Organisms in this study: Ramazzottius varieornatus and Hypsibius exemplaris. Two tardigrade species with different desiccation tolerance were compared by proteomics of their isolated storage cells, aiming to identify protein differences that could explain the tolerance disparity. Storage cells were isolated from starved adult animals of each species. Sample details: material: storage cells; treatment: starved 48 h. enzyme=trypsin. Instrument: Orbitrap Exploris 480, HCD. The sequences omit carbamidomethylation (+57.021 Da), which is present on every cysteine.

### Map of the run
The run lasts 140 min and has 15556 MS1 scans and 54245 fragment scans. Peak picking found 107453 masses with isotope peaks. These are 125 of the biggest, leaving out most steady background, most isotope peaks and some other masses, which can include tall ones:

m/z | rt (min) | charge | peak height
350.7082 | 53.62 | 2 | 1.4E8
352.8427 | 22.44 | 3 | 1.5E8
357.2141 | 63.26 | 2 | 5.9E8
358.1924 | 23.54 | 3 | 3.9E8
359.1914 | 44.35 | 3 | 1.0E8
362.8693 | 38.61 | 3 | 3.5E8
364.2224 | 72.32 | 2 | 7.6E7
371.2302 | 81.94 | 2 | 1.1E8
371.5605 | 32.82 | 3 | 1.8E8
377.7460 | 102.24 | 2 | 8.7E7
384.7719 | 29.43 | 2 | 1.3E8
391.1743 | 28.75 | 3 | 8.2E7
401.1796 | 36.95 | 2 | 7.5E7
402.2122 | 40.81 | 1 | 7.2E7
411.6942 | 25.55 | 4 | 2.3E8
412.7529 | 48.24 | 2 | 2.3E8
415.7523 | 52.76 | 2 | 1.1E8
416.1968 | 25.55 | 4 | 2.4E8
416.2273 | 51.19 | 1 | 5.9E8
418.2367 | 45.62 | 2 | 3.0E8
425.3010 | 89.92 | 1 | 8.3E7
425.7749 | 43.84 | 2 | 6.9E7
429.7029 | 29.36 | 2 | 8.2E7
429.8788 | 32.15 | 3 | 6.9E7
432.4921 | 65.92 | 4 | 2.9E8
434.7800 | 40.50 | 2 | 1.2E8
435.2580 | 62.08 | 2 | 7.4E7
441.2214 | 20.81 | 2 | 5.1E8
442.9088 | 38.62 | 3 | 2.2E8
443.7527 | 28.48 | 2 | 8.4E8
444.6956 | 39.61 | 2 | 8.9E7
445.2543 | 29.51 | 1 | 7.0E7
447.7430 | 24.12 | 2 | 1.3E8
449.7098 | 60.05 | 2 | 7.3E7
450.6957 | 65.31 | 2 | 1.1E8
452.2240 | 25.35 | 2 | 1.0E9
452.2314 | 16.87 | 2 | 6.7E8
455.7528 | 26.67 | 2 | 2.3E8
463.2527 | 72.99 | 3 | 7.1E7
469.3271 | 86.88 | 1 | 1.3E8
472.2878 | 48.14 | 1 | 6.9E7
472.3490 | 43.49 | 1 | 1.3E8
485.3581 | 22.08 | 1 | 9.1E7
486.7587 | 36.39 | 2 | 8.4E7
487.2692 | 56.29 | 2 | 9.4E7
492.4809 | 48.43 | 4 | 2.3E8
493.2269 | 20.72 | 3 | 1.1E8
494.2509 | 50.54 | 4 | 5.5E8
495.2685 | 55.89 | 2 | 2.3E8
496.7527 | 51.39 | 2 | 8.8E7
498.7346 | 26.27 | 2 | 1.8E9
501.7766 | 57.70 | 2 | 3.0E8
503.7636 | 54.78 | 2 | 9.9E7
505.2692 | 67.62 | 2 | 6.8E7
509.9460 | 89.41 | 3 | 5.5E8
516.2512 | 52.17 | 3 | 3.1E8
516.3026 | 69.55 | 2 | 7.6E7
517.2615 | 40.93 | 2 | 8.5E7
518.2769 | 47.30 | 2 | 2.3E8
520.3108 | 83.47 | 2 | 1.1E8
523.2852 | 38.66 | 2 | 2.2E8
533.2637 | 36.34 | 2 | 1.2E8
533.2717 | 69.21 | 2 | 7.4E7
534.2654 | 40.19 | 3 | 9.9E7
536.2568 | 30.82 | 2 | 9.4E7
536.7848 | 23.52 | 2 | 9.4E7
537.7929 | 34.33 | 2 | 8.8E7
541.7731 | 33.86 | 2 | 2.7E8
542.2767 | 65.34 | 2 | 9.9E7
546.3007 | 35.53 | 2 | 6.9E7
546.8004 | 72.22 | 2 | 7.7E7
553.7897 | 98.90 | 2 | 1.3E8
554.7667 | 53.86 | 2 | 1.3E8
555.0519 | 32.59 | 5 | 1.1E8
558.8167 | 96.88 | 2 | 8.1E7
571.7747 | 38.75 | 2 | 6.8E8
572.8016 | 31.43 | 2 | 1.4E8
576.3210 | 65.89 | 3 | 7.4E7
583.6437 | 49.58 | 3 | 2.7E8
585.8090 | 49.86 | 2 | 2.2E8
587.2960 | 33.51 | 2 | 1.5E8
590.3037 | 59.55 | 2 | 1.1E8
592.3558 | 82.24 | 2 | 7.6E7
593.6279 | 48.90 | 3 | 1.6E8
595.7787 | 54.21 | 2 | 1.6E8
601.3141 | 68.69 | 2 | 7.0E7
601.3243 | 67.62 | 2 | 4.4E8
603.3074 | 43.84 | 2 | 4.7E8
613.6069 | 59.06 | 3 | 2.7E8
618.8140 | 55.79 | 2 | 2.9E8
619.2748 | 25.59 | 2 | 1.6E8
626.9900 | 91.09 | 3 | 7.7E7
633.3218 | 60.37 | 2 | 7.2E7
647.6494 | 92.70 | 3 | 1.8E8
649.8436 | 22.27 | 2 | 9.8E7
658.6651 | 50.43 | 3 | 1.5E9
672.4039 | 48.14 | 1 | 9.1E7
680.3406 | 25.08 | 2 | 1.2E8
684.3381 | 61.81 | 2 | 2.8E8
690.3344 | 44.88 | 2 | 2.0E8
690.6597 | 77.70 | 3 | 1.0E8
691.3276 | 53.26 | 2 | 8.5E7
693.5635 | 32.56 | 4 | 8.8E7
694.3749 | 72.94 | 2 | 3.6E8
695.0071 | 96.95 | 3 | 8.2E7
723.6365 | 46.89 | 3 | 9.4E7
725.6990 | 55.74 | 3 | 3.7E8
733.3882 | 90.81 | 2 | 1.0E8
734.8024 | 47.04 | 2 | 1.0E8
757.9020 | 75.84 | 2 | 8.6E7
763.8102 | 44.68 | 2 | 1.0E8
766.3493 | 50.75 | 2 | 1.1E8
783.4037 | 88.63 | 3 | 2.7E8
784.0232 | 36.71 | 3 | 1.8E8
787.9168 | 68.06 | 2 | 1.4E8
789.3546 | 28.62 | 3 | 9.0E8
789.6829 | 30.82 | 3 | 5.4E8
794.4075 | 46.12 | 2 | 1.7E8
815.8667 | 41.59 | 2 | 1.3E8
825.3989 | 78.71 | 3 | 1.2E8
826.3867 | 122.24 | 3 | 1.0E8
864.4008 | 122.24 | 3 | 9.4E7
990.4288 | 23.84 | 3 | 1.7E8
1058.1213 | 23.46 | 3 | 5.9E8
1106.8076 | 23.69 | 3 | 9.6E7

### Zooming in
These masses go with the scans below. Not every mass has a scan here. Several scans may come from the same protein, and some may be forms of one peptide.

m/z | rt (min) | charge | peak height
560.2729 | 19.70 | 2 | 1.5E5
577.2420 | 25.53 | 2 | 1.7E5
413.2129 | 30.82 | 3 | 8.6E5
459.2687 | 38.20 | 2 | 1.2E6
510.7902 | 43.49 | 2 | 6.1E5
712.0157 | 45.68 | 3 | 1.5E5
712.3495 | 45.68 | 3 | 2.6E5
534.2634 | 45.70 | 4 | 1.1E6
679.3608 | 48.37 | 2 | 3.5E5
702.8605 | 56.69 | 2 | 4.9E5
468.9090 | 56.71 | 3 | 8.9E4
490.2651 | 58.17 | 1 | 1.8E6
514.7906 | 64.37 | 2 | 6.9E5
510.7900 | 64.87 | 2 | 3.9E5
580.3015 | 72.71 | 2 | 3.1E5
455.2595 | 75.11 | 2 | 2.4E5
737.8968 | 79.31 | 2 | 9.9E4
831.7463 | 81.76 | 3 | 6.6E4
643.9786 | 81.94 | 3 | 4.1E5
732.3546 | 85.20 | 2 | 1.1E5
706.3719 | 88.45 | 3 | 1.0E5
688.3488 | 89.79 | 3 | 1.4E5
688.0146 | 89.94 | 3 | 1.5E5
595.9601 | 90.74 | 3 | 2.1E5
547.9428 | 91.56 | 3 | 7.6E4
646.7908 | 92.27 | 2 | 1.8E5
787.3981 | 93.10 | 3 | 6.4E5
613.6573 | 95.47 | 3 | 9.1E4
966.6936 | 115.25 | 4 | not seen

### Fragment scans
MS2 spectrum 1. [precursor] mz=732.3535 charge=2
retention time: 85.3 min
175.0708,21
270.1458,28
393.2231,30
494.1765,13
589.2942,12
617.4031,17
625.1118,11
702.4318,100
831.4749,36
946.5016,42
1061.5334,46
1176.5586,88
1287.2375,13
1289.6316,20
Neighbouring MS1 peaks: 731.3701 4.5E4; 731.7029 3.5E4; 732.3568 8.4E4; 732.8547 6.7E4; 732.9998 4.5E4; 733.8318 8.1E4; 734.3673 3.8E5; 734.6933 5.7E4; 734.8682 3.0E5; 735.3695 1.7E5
Sequence: SSIDDDEPLVFAR (prob. 0.99)
Protein: Major facilitator superfamily (MFS) profile domain-containing protein (RvY_10688-1, A0A1D1VI28)
Fragment matches:
mz,ion
393.2231,y3
702.4318,y6
831.4749,y7
946.5016,y8
1061.5334,y9
1176.5586,y10
1289.6316,y11
175.0708,b2
270.1458,b3-H2O

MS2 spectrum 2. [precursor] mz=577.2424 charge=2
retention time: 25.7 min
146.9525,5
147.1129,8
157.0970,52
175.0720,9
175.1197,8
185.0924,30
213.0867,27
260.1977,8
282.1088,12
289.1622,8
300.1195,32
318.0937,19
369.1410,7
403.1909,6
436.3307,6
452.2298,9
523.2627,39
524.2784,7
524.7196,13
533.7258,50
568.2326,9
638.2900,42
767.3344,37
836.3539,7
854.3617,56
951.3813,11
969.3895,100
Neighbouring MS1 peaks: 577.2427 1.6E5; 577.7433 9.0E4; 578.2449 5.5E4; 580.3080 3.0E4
Sequence: SPDSEDAYNR (prob. 0.99)
Protein: Nicotinamide/nicotinic acid mononucleotide adenylyltransferase 3 (RvY_04610-1, A0A1D1USU4)
Fragment matches:
mz,ion
175.1197,y1
289.1622,y2
452.2298,y3
523.2627,y4
638.2900,y5
767.3344,y6
854.3617,y7
969.3895,y8
533.7258,y9++
185.0924,b2
300.1195,b3
836.3539,y7-H2O
951.3813,y8-H2O
524.7196,y9-H2O++
282.1088,b3-H2O
369.1410,b4-H2O
157.0970,a2
568.2326,precursor-H2O++
213.0867,internal PD

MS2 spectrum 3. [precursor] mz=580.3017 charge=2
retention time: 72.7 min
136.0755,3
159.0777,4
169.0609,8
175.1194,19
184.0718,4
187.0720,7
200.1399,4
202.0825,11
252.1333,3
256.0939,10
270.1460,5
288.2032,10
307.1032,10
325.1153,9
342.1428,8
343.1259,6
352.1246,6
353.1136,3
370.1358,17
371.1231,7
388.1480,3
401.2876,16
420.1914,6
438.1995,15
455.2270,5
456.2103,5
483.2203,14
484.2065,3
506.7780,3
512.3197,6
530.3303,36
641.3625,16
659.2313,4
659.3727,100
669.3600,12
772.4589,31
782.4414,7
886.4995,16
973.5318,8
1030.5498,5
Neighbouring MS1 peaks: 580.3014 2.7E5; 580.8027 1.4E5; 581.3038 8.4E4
Sequence: EGSNIEEILR (prob. 0.99)
Protein: Nicotinamide/nicotinic acid mononucleotide adenylyltransferase 3 (RvY_04610-1, A0A1D1USU4)
Fragment matches:
mz,ion
175.1194,y1
288.2032,y2
401.2876,y3
530.3303,y4
659.3727,y5
772.4589,y6
886.4995,y7
973.5318,y8
1030.5498,y9
187.0720,b2
388.1480,b4
512.3197,y4-H2O
641.3625,y5-H2O
506.7780,y9-H2O++
169.0609,b2-H2O
256.0939,b3-H2O
370.1358,b4-H2O
371.1231,b4-NH3
483.2203,b5-H2O
484.2065,b5-NH3
159.0777,a2
184.0718,internal SN-H2O
202.0825,internal SN

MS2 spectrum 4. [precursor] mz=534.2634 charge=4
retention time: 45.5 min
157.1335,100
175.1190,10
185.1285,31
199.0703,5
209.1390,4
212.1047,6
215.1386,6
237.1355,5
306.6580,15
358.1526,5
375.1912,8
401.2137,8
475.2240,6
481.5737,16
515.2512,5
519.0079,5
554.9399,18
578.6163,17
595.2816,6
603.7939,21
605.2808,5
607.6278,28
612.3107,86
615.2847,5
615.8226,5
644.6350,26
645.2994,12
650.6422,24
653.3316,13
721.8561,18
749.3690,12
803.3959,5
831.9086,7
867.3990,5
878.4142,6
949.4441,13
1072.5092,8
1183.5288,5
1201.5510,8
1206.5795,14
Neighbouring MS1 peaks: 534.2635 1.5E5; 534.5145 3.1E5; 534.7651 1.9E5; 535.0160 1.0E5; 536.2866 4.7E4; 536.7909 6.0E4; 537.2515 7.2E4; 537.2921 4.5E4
Sequence: ALESAGYHVSAVAEHPNPER (prob. 0.99)
Protein: Nicotinamide/nicotinic acid mononucleotide adenylyltransferase 3 (RvY_04610-1, A0A1D1USU4)
Fragment matches:
mz,ion
175.1190,y1
401.2137,y3
515.2512,y4
612.3107,y5
306.6580,y5++
749.3690,y6
375.1912,y6++
878.4142,y7
949.4441,y8
475.2240,y8++
1206.5795,y11
603.7939,y11++
653.3316,y12++
721.8561,y13++
481.5737,y13+++
803.3959,y14++
831.9086,y15++
554.9399,y15+++
607.6278,y17+++
650.6422,y18+++
185.1285,b2
867.3990,b17++
578.6163,b17+++
595.2816,y5-NH3
157.1335,a2
209.1390,internal HV-CO
212.1047,internal PN
237.1355,internal HV
358.1526,internal GYH

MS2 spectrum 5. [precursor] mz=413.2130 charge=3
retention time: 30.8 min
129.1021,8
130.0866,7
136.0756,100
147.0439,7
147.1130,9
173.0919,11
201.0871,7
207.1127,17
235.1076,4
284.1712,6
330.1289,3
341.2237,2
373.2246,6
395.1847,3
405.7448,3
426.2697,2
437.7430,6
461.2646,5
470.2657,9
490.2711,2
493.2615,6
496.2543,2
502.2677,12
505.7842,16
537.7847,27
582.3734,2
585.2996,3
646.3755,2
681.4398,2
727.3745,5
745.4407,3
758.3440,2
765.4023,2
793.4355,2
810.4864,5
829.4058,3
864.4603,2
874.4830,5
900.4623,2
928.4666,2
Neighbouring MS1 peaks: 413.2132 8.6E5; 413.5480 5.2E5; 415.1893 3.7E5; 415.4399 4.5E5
Sequence: YAEEVRPM[Oxidation]VK (prob. 0.99)
Protein: Adenylosuccinate synthetase (RvY_17755-1, A0A1D1W6Y8)
Fragment matches:
mz,ion
147.1130,y1
490.2711,y4
646.3755,y5
745.4407,y6
373.2246,y6++
874.4830,y7
437.7430,y7++
502.2677,y8++
537.7847,y9++
235.1076,b2
129.1021,y1-H2O
130.0866,y1-NH3
426.2697,y4-CH4SO
582.3734,y5-CH4SO
681.4398,y6-CH4SO
341.2237,y6-CH4SO++
810.4864,y7-CH4SO
405.7448,y7-CH4SO++
470.2657,y8-CH4SO++
493.2615,y8-H2O++
505.7842,y9-CH4SO++
207.1127,a2
173.0919,internal AE-CO
201.0871,internal AE
330.1289,internal AEE
136.0756,imm. Y

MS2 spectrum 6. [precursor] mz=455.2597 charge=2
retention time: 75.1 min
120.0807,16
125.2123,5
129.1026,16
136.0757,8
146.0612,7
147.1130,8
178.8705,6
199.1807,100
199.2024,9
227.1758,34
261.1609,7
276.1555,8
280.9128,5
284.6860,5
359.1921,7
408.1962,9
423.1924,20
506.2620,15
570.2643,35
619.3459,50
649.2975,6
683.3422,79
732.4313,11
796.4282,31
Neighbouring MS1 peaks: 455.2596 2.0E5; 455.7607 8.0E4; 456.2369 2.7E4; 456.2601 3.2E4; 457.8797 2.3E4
Sequence: LLLFM[Oxidation]EK (prob. 0.95)
Protein: Uncharacterized protein (RvY_19450-1, A0A1D1W9D7)
Fragment matches:
mz,ion
147.1130,y1
276.1555,y2
423.1924,y3
570.2643,y4
683.3422,y5
796.4282,y6
227.1758,b2
129.1026,y1-H2O
359.1921,y3-CH4SO
506.2620,y4-CH4SO
619.3459,y5-CH4SO
732.4313,y6-CH4SO
199.1807,a2
261.1609,internal LF
408.1962,internal LFM[Oxidation]
120.0807,imm. F

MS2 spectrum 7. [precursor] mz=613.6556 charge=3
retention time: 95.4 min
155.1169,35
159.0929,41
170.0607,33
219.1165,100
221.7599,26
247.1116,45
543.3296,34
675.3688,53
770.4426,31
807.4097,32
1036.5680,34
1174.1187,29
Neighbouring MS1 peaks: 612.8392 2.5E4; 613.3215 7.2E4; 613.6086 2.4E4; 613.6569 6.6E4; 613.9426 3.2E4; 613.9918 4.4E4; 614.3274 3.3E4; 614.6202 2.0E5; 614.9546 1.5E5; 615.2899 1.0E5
Sequence: M[Oxidation]VELALEEHNLPWLK via the M+1 peak (prob. 0.85)
Protein: Nicotinamide/nicotinic acid mononucleotide adenylyltransferase 3 (RvY_04610-1, A0A1D1USU4)
Fragment matches:
mz,ion
543.3296,y4
770.4426,y6
1036.5680,y8
675.3688,y11++
247.1116,b2
219.1165,a2
159.0929,imm. W

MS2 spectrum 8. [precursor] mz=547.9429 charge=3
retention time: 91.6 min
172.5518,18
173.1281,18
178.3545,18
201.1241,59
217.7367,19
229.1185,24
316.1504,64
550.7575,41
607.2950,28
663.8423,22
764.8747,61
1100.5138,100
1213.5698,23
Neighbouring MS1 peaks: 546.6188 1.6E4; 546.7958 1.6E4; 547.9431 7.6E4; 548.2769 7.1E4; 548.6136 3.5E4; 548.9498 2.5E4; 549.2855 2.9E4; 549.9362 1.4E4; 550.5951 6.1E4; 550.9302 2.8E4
Sequence: ISDLIGDFDRFSEK (prob. 0.90)
Protein: Adenylosuccinate synthetase (RvY_17755-1, A0A1D1W6Y8)
Fragment matches:
mz,ion
1100.5138,y9
550.7575,y9++
1213.5698,y10
607.2950,y10++
663.8423,y11++
764.8747,y13++
201.1241,b2
316.1504,b3
173.1281,a2
229.1185,internal DL

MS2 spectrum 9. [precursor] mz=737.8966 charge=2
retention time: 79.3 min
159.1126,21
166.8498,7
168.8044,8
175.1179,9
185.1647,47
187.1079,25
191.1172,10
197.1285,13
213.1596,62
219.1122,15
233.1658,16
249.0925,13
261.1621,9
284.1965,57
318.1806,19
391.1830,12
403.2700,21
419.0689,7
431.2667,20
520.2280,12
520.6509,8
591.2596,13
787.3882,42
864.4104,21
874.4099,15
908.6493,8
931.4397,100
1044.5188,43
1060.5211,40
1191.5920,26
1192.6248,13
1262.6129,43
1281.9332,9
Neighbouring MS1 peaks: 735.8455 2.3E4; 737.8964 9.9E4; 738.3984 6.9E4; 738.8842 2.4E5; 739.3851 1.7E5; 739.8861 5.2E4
Sequence: IVAFIGSPVAEDEK (prob. 0.99)
Protein: 26S proteasome non-ATPase regulatory subunit 4 (RvY_04239-1, A0A1D1UR02)
Fragment matches:
mz,ion
391.1830,y3
520.2280,y4
591.2596,y5
787.3882,y7
874.4099,y8
931.4397,y9
1044.5188,y10
1191.5920,y11
1262.6129,y12
213.1596,b2
284.1965,b3
431.2667,b4
185.1647,a2
403.2700,a4
191.1172,internal AF-CO
197.1285,internal PV
219.1122,internal AF
233.1658,internal FI-CO
261.1621,internal FI
318.1806,internal VAF

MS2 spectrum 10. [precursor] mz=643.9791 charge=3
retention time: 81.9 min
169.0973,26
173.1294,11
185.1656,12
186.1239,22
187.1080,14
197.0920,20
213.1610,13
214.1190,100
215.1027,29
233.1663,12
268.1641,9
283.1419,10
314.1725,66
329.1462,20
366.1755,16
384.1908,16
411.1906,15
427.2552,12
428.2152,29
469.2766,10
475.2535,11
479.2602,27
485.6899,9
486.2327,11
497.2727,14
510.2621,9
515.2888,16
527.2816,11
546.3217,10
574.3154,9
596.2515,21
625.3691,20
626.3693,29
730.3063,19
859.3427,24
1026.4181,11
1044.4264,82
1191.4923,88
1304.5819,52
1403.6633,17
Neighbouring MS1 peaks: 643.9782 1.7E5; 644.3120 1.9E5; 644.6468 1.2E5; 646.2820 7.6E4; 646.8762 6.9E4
Sequence: VNVDVVLFGQEEDSHDK (prob. 0.99)
Protein: 26S proteasome non-ATPase regulatory subunit 4 (RvY_04239-1, A0A1D1UR02)
Fragment matches:
mz,ion
486.2327,y4
730.3063,y6
859.3427,y7
1044.4264,y9
1191.4923,y10
596.2515,y10++
1304.5819,y11
1403.6633,y12
214.1190,b2
428.2152,b4
527.2816,b5
485.6899,y8-NH3++
1026.4181,y9-H2O
197.0920,b2-NH3
411.1906,b4-NH3
510.2621,b5-NH3
186.1239,a2
185.1656,internal VL-CO
187.1080,internal VD-CO
213.1610,internal VL
215.1027,internal VD
314.1725,internal VDV
329.1462,internal NVD
427.2552,internal DVVL

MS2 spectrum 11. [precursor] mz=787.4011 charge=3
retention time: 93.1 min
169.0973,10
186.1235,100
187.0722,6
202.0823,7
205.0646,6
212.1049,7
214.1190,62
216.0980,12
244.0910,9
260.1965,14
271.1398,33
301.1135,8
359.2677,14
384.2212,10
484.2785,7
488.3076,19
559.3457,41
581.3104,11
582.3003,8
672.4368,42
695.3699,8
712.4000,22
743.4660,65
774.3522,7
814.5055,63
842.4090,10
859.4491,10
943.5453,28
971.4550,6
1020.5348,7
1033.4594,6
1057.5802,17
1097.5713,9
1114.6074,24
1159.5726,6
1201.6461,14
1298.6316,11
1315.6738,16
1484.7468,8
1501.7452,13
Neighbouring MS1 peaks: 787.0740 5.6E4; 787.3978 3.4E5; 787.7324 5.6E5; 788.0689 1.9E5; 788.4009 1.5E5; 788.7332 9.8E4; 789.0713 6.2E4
Sequence: NVGLTNIM[Oxidation]GENSGNEAALAEVIK (prob. 0.99)
Protein: Nicotinamide/nicotinic acid mononucleotide adenylyltransferase 3 (RvY_04610-1, A0A1D1USU4)
Fragment matches:
mz,ion
260.1965,y2
359.2677,y3
488.3076,y4
559.3457,y5
672.4368,y6
743.4660,y7
814.5055,y8
943.5453,y9
1057.5802,y10
1114.6074,y11
1201.6461,y12
1315.6738,y13
1501.7452,y15
214.1190,b2
271.1398,b3
384.2212,b4
712.4000,b7
1097.5713,y11-NH3
581.3104,b6-H2O
695.3699,b7-NH3
842.4090,b8-NH3
186.1235,a2
187.0722,internal GE
202.0823,internal NS
205.0646,internal M[Oxidation]G
216.0980,internal TN
244.0910,internal EN
301.1135,internal GEN

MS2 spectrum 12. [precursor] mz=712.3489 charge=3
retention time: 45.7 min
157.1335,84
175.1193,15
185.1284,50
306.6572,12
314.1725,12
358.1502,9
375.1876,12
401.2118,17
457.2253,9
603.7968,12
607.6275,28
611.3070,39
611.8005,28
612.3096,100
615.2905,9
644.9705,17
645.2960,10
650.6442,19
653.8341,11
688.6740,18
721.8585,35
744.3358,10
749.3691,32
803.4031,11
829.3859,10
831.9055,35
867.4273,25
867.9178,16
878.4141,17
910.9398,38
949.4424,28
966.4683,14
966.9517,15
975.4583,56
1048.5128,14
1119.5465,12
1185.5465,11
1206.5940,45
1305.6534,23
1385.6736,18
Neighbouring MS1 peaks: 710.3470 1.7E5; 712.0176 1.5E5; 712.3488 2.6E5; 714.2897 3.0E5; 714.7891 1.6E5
Sequence: ALESAGYHVSAVAEHPNPER via the M+1 peak (prob. 0.99)
Protein: Nicotinamide/nicotinic acid mononucleotide adenylyltransferase 3 (RvY_04610-1, A0A1D1USU4)
Fragment matches:
mz,ion
175.1193,y1
401.2118,y3
612.3096,y5
306.6572,y5++
749.3691,y6
375.1876,y6++
878.4141,y7
949.4424,y8
1048.5128,y9
1119.5465,y10
1206.5940,y11
603.7968,y11++
1305.6534,y12
721.8585,y13++
803.4031,y14++
831.9055,y15++
910.9398,y17++
607.6275,y17+++
975.4583,y18++
650.6442,y18+++
185.1284,b2
314.1725,b3
829.3859,b8
1385.6736,b14
867.4273,b17++
966.4683,y18-H2O++
966.9517,y18-NH3++
157.1335,a2
358.1502,internal GYH

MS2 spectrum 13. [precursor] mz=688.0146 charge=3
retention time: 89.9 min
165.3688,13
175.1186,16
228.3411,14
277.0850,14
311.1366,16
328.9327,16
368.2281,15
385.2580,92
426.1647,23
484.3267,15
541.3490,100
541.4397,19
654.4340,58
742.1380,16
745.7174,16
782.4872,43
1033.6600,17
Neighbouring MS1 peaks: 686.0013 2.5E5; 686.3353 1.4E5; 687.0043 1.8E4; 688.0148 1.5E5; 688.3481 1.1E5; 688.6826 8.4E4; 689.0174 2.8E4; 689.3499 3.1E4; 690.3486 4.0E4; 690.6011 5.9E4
Sequence: EAQDYIGVM[Oxidation]EQQLGVPIR (prob. 0.90)
Protein: Adenylosuccinate synthetase (RvY_17755-1, A0A1D1W6Y8)
Fragment matches:
mz,ion
175.1186,y1
385.2580,y3
484.3267,y4
541.3490,y5
654.4340,y6
782.4872,y7
368.2281,y3-NH3
311.1366,b3-H2O
426.1647,b4-H2O
277.0850,internal M[Oxidation]E

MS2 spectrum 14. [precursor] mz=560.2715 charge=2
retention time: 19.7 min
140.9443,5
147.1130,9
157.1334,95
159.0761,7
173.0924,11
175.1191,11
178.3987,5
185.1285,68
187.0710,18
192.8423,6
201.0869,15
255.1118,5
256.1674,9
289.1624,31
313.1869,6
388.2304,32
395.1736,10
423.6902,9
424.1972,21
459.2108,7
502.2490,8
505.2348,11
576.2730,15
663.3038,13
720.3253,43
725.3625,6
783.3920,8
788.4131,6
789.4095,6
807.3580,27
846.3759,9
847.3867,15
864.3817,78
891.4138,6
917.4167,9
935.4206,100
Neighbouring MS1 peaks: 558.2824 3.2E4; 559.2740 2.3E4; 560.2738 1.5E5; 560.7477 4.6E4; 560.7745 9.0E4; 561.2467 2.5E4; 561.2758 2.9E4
Sequence: ALAGSGSATDNR (prob. 0.99)
Protein: NADH dehydrogenase [ubiquinone] 1 alpha subcomplex subunit 5 (RvY_13144, A0A1D1VNS5)
Fragment matches:
mz,ion
175.1191,y1
289.1624,y2
505.2348,y4
576.2730,y5
663.3038,y6
720.3253,y7
807.3580,y8
864.3817,y9
935.4206,y10
185.1285,b2
256.1674,b3
313.1869,b4
395.1736,y8-H2O++
846.3759,y9-H2O
423.6902,y9-H2O++
917.4167,y10-H2O
459.2108,y10-H2O++
157.1334,a2
159.0761,internal SA
173.0924,internal AT

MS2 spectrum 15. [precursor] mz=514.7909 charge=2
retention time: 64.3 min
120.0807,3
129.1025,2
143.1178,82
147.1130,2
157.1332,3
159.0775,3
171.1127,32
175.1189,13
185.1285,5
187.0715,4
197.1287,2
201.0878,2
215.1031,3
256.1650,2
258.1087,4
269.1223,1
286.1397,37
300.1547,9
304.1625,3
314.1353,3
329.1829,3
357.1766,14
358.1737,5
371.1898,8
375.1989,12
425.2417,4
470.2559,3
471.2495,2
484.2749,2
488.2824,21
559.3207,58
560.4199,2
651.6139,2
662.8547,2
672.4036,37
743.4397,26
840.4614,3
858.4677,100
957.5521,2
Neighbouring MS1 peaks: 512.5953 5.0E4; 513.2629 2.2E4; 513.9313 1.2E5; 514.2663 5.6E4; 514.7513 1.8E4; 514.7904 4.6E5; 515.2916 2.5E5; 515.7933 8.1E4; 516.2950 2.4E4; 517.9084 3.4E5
Sequence: AVDALAIAER (prob. 0.99)
Protein: Nicotinamide/nicotinic acid mononucleotide adenylyltransferase 3 (RvY_04610-1, A0A1D1USU4)
Fragment matches:
mz,ion
175.1189,y1
304.1625,y2
375.1989,y3
488.2824,y4
559.3207,y5
672.4036,y6
743.4397,y7
858.4677,y8
171.1127,b2
286.1397,b3
357.1766,b4
470.2559,b5
358.1737,y3-NH3
840.4614,y8-H2O
143.1178,a2
329.1829,a4
157.1332,internal AL-CO
159.0775,internal DA-CO
185.1285,internal AL
187.0715,internal DA
201.0878,internal AE
215.1031,internal VD
256.1650,internal ALA
300.1547,internal DAL
371.1898,internal DALA

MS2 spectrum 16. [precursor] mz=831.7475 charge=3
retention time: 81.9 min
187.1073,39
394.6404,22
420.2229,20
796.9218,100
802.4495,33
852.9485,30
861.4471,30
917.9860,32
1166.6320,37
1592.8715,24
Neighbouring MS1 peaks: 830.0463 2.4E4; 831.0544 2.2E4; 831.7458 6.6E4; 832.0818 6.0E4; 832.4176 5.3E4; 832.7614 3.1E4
Sequence: SVDGGNELEPETVHVQPATISWK (prob. 0.90)
Protein: Phosphatidylethanolamine-binding protein (RvY_14760-1, A0A1D1VSJ5)
Fragment matches:
mz,ion
420.2229,y3
802.4495,y7
1166.6320,y10
796.9218,y14++
861.4471,y15++
917.9860,y16++
187.1073,b2

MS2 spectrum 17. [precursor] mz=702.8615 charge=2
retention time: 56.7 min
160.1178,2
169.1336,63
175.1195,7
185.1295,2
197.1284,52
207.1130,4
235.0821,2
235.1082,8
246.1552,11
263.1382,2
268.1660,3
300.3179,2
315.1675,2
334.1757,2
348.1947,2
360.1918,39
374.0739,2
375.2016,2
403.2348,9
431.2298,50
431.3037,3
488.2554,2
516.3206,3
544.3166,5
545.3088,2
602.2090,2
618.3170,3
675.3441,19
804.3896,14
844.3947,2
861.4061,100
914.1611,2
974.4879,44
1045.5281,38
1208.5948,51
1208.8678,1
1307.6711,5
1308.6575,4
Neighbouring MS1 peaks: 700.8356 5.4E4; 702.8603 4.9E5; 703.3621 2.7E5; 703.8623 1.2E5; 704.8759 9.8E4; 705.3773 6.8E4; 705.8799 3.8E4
Sequence: PVYAIGEGTAAEAR (prob. 0.99)
Protein: Nicotinamide/nicotinic acid mononucleotide adenylyltransferase 3 (RvY_04610-1, A0A1D1USU4)
Fragment matches:
mz,ion
175.1195,y1
246.1552,y2
375.2016,y3
618.3170,y6
675.3441,y7
804.3896,y8
861.4061,y9
974.4879,y10
1045.5281,y11
1208.5948,y12
1307.6711,y13
197.1284,b2
360.1918,b3
431.2298,b4
544.3166,b5
169.1336,a2
403.2348,a4
516.3206,a5
185.1295,internal AI
207.1130,internal YA-CO
235.1082,internal YA
263.1382,internal VY
334.1757,internal VYA
348.1947,internal YAI

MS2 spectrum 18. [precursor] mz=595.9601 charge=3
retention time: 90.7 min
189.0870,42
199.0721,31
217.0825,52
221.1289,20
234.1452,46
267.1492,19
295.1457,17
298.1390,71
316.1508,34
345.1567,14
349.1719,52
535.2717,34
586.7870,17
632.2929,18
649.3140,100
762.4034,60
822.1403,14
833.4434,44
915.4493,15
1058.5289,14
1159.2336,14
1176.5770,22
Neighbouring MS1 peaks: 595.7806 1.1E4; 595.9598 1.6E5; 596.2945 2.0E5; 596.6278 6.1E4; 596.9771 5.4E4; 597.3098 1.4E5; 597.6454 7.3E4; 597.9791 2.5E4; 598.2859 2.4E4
Sequence: DTVFFTNQAINSVDSK (prob. 0.99)
Protein: Adenylosuccinate synthetase (RvY_17755-1, A0A1D1W6Y8)
Fragment matches:
mz,ion
234.1452,y2
349.1719,y3
535.2717,y5
649.3140,y6
762.4034,y7
833.4434,y8
1176.5770,y11
217.0825,b2
316.1508,b3
632.2929,y6-NH3
1058.5289,y10-NH3
199.0721,b2-H2O
298.1390,b3-H2O
189.0870,a2
267.1492,internal FF-CO
295.1457,internal FF

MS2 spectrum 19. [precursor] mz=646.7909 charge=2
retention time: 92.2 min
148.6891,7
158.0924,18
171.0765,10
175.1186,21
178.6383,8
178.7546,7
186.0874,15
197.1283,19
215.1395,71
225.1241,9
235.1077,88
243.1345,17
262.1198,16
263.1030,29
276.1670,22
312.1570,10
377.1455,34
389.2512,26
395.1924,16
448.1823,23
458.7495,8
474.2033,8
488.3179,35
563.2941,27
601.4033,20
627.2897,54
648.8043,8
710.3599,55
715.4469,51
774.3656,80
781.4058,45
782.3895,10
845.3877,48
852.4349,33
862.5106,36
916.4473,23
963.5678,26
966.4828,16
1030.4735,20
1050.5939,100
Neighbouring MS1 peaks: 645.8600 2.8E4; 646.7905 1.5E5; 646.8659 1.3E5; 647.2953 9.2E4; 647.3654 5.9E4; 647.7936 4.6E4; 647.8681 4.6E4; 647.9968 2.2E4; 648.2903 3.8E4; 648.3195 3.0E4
Sequence: DFNAAFGFM[Oxidation]TR (prob. 0.99)
Protein: Probable pterin-4-alpha-carbinolamine dehydratase (Pcd, P0C8L6, Hypsibius exemplaris)
Fragment matches:
mz,ion
175.1186,y1
276.1670,y2
627.2897,y5
774.3656,y6
845.3877,y7
916.4473,y8
1030.4735,y9
263.1030,b2
377.1455,b3
448.1823,b4
158.0924,y1-NH3
563.2941,y5-CH4SO
710.3599,y6-CH4SO
852.4349,y8-CH4SO
966.4828,y9-CH4SO
235.1077,a2

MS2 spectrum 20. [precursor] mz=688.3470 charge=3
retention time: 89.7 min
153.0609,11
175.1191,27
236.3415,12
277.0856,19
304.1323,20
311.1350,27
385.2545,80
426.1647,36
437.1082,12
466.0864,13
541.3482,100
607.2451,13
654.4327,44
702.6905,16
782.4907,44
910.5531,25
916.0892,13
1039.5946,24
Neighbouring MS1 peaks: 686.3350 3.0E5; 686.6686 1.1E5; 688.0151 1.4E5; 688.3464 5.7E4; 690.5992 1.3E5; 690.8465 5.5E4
Sequence: EAQDYIGVM[Oxidation]EQQLGVPIR via the M+1 peak (prob. 0.90)
Protein: Adenylosuccinate synthetase (RvY_17755-1, A0A1D1W6Y8)
Fragment matches:
mz,ion
175.1191,y1
385.2545,y3
541.3482,y5
654.4327,y6
782.4907,y7
910.5531,y8
1039.5946,y9
607.2451,b5
311.1350,b3-H2O
426.1647,b4-H2O
277.0856,internal M[Oxidation]E
304.1323,internal GVM[Oxidation]

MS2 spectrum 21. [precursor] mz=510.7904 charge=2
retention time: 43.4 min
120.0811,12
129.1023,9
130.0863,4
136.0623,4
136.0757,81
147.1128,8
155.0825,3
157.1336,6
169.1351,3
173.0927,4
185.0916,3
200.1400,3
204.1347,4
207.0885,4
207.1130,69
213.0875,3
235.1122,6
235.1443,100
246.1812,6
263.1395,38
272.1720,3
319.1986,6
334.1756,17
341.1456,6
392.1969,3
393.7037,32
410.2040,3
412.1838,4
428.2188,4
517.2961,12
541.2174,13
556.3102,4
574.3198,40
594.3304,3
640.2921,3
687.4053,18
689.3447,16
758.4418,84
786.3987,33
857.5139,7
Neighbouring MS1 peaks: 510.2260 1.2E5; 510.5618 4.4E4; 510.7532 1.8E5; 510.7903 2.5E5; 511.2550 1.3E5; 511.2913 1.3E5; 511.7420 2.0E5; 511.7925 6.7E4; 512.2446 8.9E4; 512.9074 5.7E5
Sequence: YVAIGPTTAK (prob. 0.99)
Protein: Nicotinamide/nicotinic acid mononucleotide adenylyltransferase 3 (RvY_04610-1, A0A1D1USU4)
Fragment matches:
mz,ion
147.1128,y1
319.1986,y3
517.2961,y5
574.3198,y6
687.4053,y7
758.4418,y8
857.5139,y9
263.1395,b2
334.1756,b3
129.1023,y1-H2O
130.0863,y1-NH3
200.1400,y2-H2O
556.3102,y6-H2O
235.1443,a2
155.0825,internal GP
173.0927,internal TA
136.0757,imm. Y

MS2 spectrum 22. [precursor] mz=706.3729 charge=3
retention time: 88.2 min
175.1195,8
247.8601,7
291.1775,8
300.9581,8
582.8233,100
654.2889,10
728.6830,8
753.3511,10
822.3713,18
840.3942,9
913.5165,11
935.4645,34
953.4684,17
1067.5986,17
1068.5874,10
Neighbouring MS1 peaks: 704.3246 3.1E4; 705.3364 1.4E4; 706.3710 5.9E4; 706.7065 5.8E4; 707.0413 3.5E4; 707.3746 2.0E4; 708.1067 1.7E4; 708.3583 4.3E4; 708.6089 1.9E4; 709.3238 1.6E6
Sequence: DGSGSHLVSIPPGPQLTDALR (prob. 0.90)
Protein: 26S proteasome non-ATPase regulatory subunit 4 (RvY_04239-1, A0A1D1UR02)
Fragment matches:
mz,ion
175.1195,y1
913.5165,y8
1067.5986,y10
582.8233,y11++
654.2889,b7
753.3511,b8
840.3942,b9
953.4684,b10
822.3713,b9-H2O
935.4645,b10-H2O

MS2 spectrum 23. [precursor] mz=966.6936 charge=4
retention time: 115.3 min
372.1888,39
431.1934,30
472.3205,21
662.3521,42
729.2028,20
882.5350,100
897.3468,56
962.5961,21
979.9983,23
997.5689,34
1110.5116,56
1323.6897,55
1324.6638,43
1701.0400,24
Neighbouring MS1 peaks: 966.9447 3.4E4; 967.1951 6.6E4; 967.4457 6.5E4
Sequence: NSAVIQGEDGAGGVNM[Oxidation]GAPGFEFGM[Oxidation]DPNDDPELALALR (prob. 0.60)
Protein: 26S proteasome non-ATPase regulatory subunit 4 (RvY_04239-1, A0A1D1UR02), if the peptide is right
Fragment matches:
mz,ion
472.3205,y4
882.5350,y8
997.5689,y9
1323.6897,y12
662.3521,y12++
1110.5116,y20++
372.1888,b4
431.1934,internal PGFE

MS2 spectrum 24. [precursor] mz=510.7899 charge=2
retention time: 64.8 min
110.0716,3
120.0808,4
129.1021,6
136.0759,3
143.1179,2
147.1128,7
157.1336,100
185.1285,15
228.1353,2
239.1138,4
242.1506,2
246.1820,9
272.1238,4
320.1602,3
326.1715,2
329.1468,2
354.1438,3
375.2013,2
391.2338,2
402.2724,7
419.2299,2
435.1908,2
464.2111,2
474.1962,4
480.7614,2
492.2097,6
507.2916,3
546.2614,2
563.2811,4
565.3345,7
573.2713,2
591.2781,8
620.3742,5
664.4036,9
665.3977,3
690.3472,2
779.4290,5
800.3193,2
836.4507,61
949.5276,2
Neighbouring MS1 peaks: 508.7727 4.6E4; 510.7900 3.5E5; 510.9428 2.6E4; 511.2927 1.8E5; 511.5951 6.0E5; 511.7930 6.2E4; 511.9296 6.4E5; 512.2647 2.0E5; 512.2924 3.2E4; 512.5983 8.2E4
Sequence: AIGDVYGVVK (prob. 0.99)
Protein: Adenylosuccinate synthetase (RvY_17755-1, A0A1D1W6Y8)
Fragment matches:
mz,ion
147.1128,y1
246.1820,y2
402.2724,y4
565.3345,y5
664.4036,y6
779.4290,y7
836.4507,y8
949.5276,y9
185.1285,b2
242.1506,b3
129.1021,y1-H2O
157.1336,a2
272.1238,internal GDV
320.1602,internal VYG
419.2299,internal VYGV
435.1908,internal GDVY
136.0759,imm. Y
Looks chimeric with: THDSSTNGLINFVK, charge 3, m/z 511.59; its peaks: b2 239.1138, b3 354.1438, y4 507.2916, y5 620.3742, b8 800.3193

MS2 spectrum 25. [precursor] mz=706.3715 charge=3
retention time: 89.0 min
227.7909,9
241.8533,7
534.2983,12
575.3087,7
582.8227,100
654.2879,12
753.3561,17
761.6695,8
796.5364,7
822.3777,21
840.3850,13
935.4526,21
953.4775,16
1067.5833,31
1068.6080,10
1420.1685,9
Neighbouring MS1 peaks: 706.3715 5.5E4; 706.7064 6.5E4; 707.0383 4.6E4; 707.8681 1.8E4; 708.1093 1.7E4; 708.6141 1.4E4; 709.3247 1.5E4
The same precursor as scan 22. Recurring here: scan 22's b7, b8, b9, b10, y10 and y11++.
Sequence: DGSGSHLVSIPPGPQLTDALR (prob. 0.90)
Protein: 26S proteasome non-ATPase regulatory subunit 4 (RvY_04239-1, A0A1D1UR02)
Fragment matches:
mz,ion
575.3087,y5
1067.5833,y10
534.2983,y10++
582.8227,y11++
654.2879,b7
753.3561,b8
840.3850,b9
953.4775,b10
822.3777,b9-H2O
935.4526,b10-H2O

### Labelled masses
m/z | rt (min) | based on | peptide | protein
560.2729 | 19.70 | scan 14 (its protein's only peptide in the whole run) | ALAGSGSATDNR | NADH dehydrogenase [ubiquinone] 1 alpha subcomplex subunit 5 (A0A1D1VNS5) (rests on one peptide)
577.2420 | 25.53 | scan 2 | SPDSEDAYNR | Nicotinamide/nicotinic acid mononucleotide adenylyltransferase 3 (A0A1D1USU4)
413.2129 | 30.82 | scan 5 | YAEEVRPM[Oxidation]VK | Adenylosuccinate synthetase (A0A1D1W6Y8)
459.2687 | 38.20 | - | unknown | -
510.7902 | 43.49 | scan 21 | YVAIGPTTAK | Nicotinamide/nicotinic acid mononucleotide adenylyltransferase 3 (A0A1D1USU4)
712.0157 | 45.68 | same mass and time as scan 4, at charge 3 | ALESAGYHVSAVAEHPNPER | Nicotinamide/nicotinic acid mononucleotide adenylyltransferase 3 (A0A1D1USU4)
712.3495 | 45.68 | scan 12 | ALESAGYHVSAVAEHPNPER via the M+1 peak | Nicotinamide/nicotinic acid mononucleotide adenylyltransferase 3 (A0A1D1USU4)
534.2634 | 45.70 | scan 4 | ALESAGYHVSAVAEHPNPER | Nicotinamide/nicotinic acid mononucleotide adenylyltransferase 3 (A0A1D1USU4)
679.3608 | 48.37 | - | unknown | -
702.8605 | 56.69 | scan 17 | PVYAIGEGTAAEAR | Nicotinamide/nicotinic acid mononucleotide adenylyltransferase 3 (A0A1D1USU4)
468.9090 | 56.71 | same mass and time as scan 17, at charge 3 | PVYAIGEGTAAEAR | Nicotinamide/nicotinic acid mononucleotide adenylyltransferase 3 (A0A1D1USU4)
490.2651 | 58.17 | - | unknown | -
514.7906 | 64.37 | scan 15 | AVDALAIAER | Nicotinamide/nicotinic acid mononucleotide adenylyltransferase 3 (A0A1D1USU4)
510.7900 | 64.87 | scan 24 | AIGDVYGVVK | Adenylosuccinate synthetase (A0A1D1W6Y8)
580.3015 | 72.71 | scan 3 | EGSNIEEILR | Nicotinamide/nicotinic acid mononucleotide adenylyltransferase 3 (A0A1D1USU4)
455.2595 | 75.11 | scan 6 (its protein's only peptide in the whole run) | LLLFM[Oxidation]EK | Uncharacterized protein (A0A1D1W9D7) (rests on one peptide)
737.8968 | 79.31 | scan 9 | IVAFIGSPVAEDEK | 26S proteasome non-ATPase regulatory subunit 4 (A0A1D1UR02)
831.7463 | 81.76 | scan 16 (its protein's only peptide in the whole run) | SVDGGNELEPETVHVQPATISWK | Phosphatidylethanolamine-binding protein (A0A1D1VSJ5) (rests on one peptide)
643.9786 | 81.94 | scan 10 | VNVDVVLFGQEEDSHDK | 26S proteasome non-ATPase regulatory subunit 4 (A0A1D1UR02)
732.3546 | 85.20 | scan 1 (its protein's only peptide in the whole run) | SSIDDDEPLVFAR | Major facilitator superfamily (MFS) profile domain-containing protein (A0A1D1VI28) (rests on one peptide)
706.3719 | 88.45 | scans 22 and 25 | DGSGSHLVSIPPGPQLTDALR | 26S proteasome non-ATPase regulatory subunit 4 (A0A1D1UR02)
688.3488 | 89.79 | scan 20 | EAQDYIGVM[Oxidation]EQQLGVPIR via the M+1 peak | Adenylosuccinate synthetase (A0A1D1W6Y8)
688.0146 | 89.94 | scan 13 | EAQDYIGVM[Oxidation]EQQLGVPIR | Adenylosuccinate synthetase (A0A1D1W6Y8)
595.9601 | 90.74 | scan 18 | DTVFFTNQAINSVDSK | Adenylosuccinate synthetase (A0A1D1W6Y8)
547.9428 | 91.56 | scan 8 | ISDLIGDFDRFSEK | Adenylosuccinate synthetase (A0A1D1W6Y8)
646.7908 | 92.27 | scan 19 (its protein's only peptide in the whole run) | DFNAAFGFM[Oxidation]TR | Pcd (rests on one peptide)
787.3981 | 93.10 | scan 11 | NVGLTNIM[Oxidation]GENSGNEAALAEVIK | Nicotinamide/nicotinic acid mononucleotide adenylyltransferase 3 (A0A1D1USU4)
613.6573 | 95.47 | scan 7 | M[Oxidation]VELALEEHNLPWLK via the M+1 peak | Nicotinamide/nicotinic acid mononucleotide adenylyltransferase 3 (A0A1D1USU4)
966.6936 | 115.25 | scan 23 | NSAVIQGEDGAGGVNM[Oxidation]GAPGFEFGM[Oxidation]DPNDDPELALALR (uncertain) | 26S proteasome non-ATPase regulatory subunit 4 (A0A1D1UR02), if the peptide is right

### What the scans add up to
- Scans 2, 3, 4, 7, 11, 12, 15, 17 and 21: 8 peptides of Nicotinamide/nicotinic acid mononucleotide adenylyltransferase 3 (RvY_04610-1, A0A1D1USU4). These scans cover residues 64-78, 169-178, 256-265, 310-319, 336-372 and 463-492 of its 501 residues.
- Scans 5, 8, 13, 18, 20 and 24: 5 peptides of Adenylosuccinate synthetase (RvY_17755-1, A0A1D1W6Y8). These scans cover residues 176-189, 218-243, 285-294 and 420-437 of its 453 residues.
- Scans 9, 10, 22 and 25: 3 peptides of 26S proteasome non-ATPase regulatory subunit 4 (RvY_04239-1, A0A1D1UR02). These scans cover residues 108-121, 135-151 and 163-183 of its 326 residues. Scan 23 may belong here too.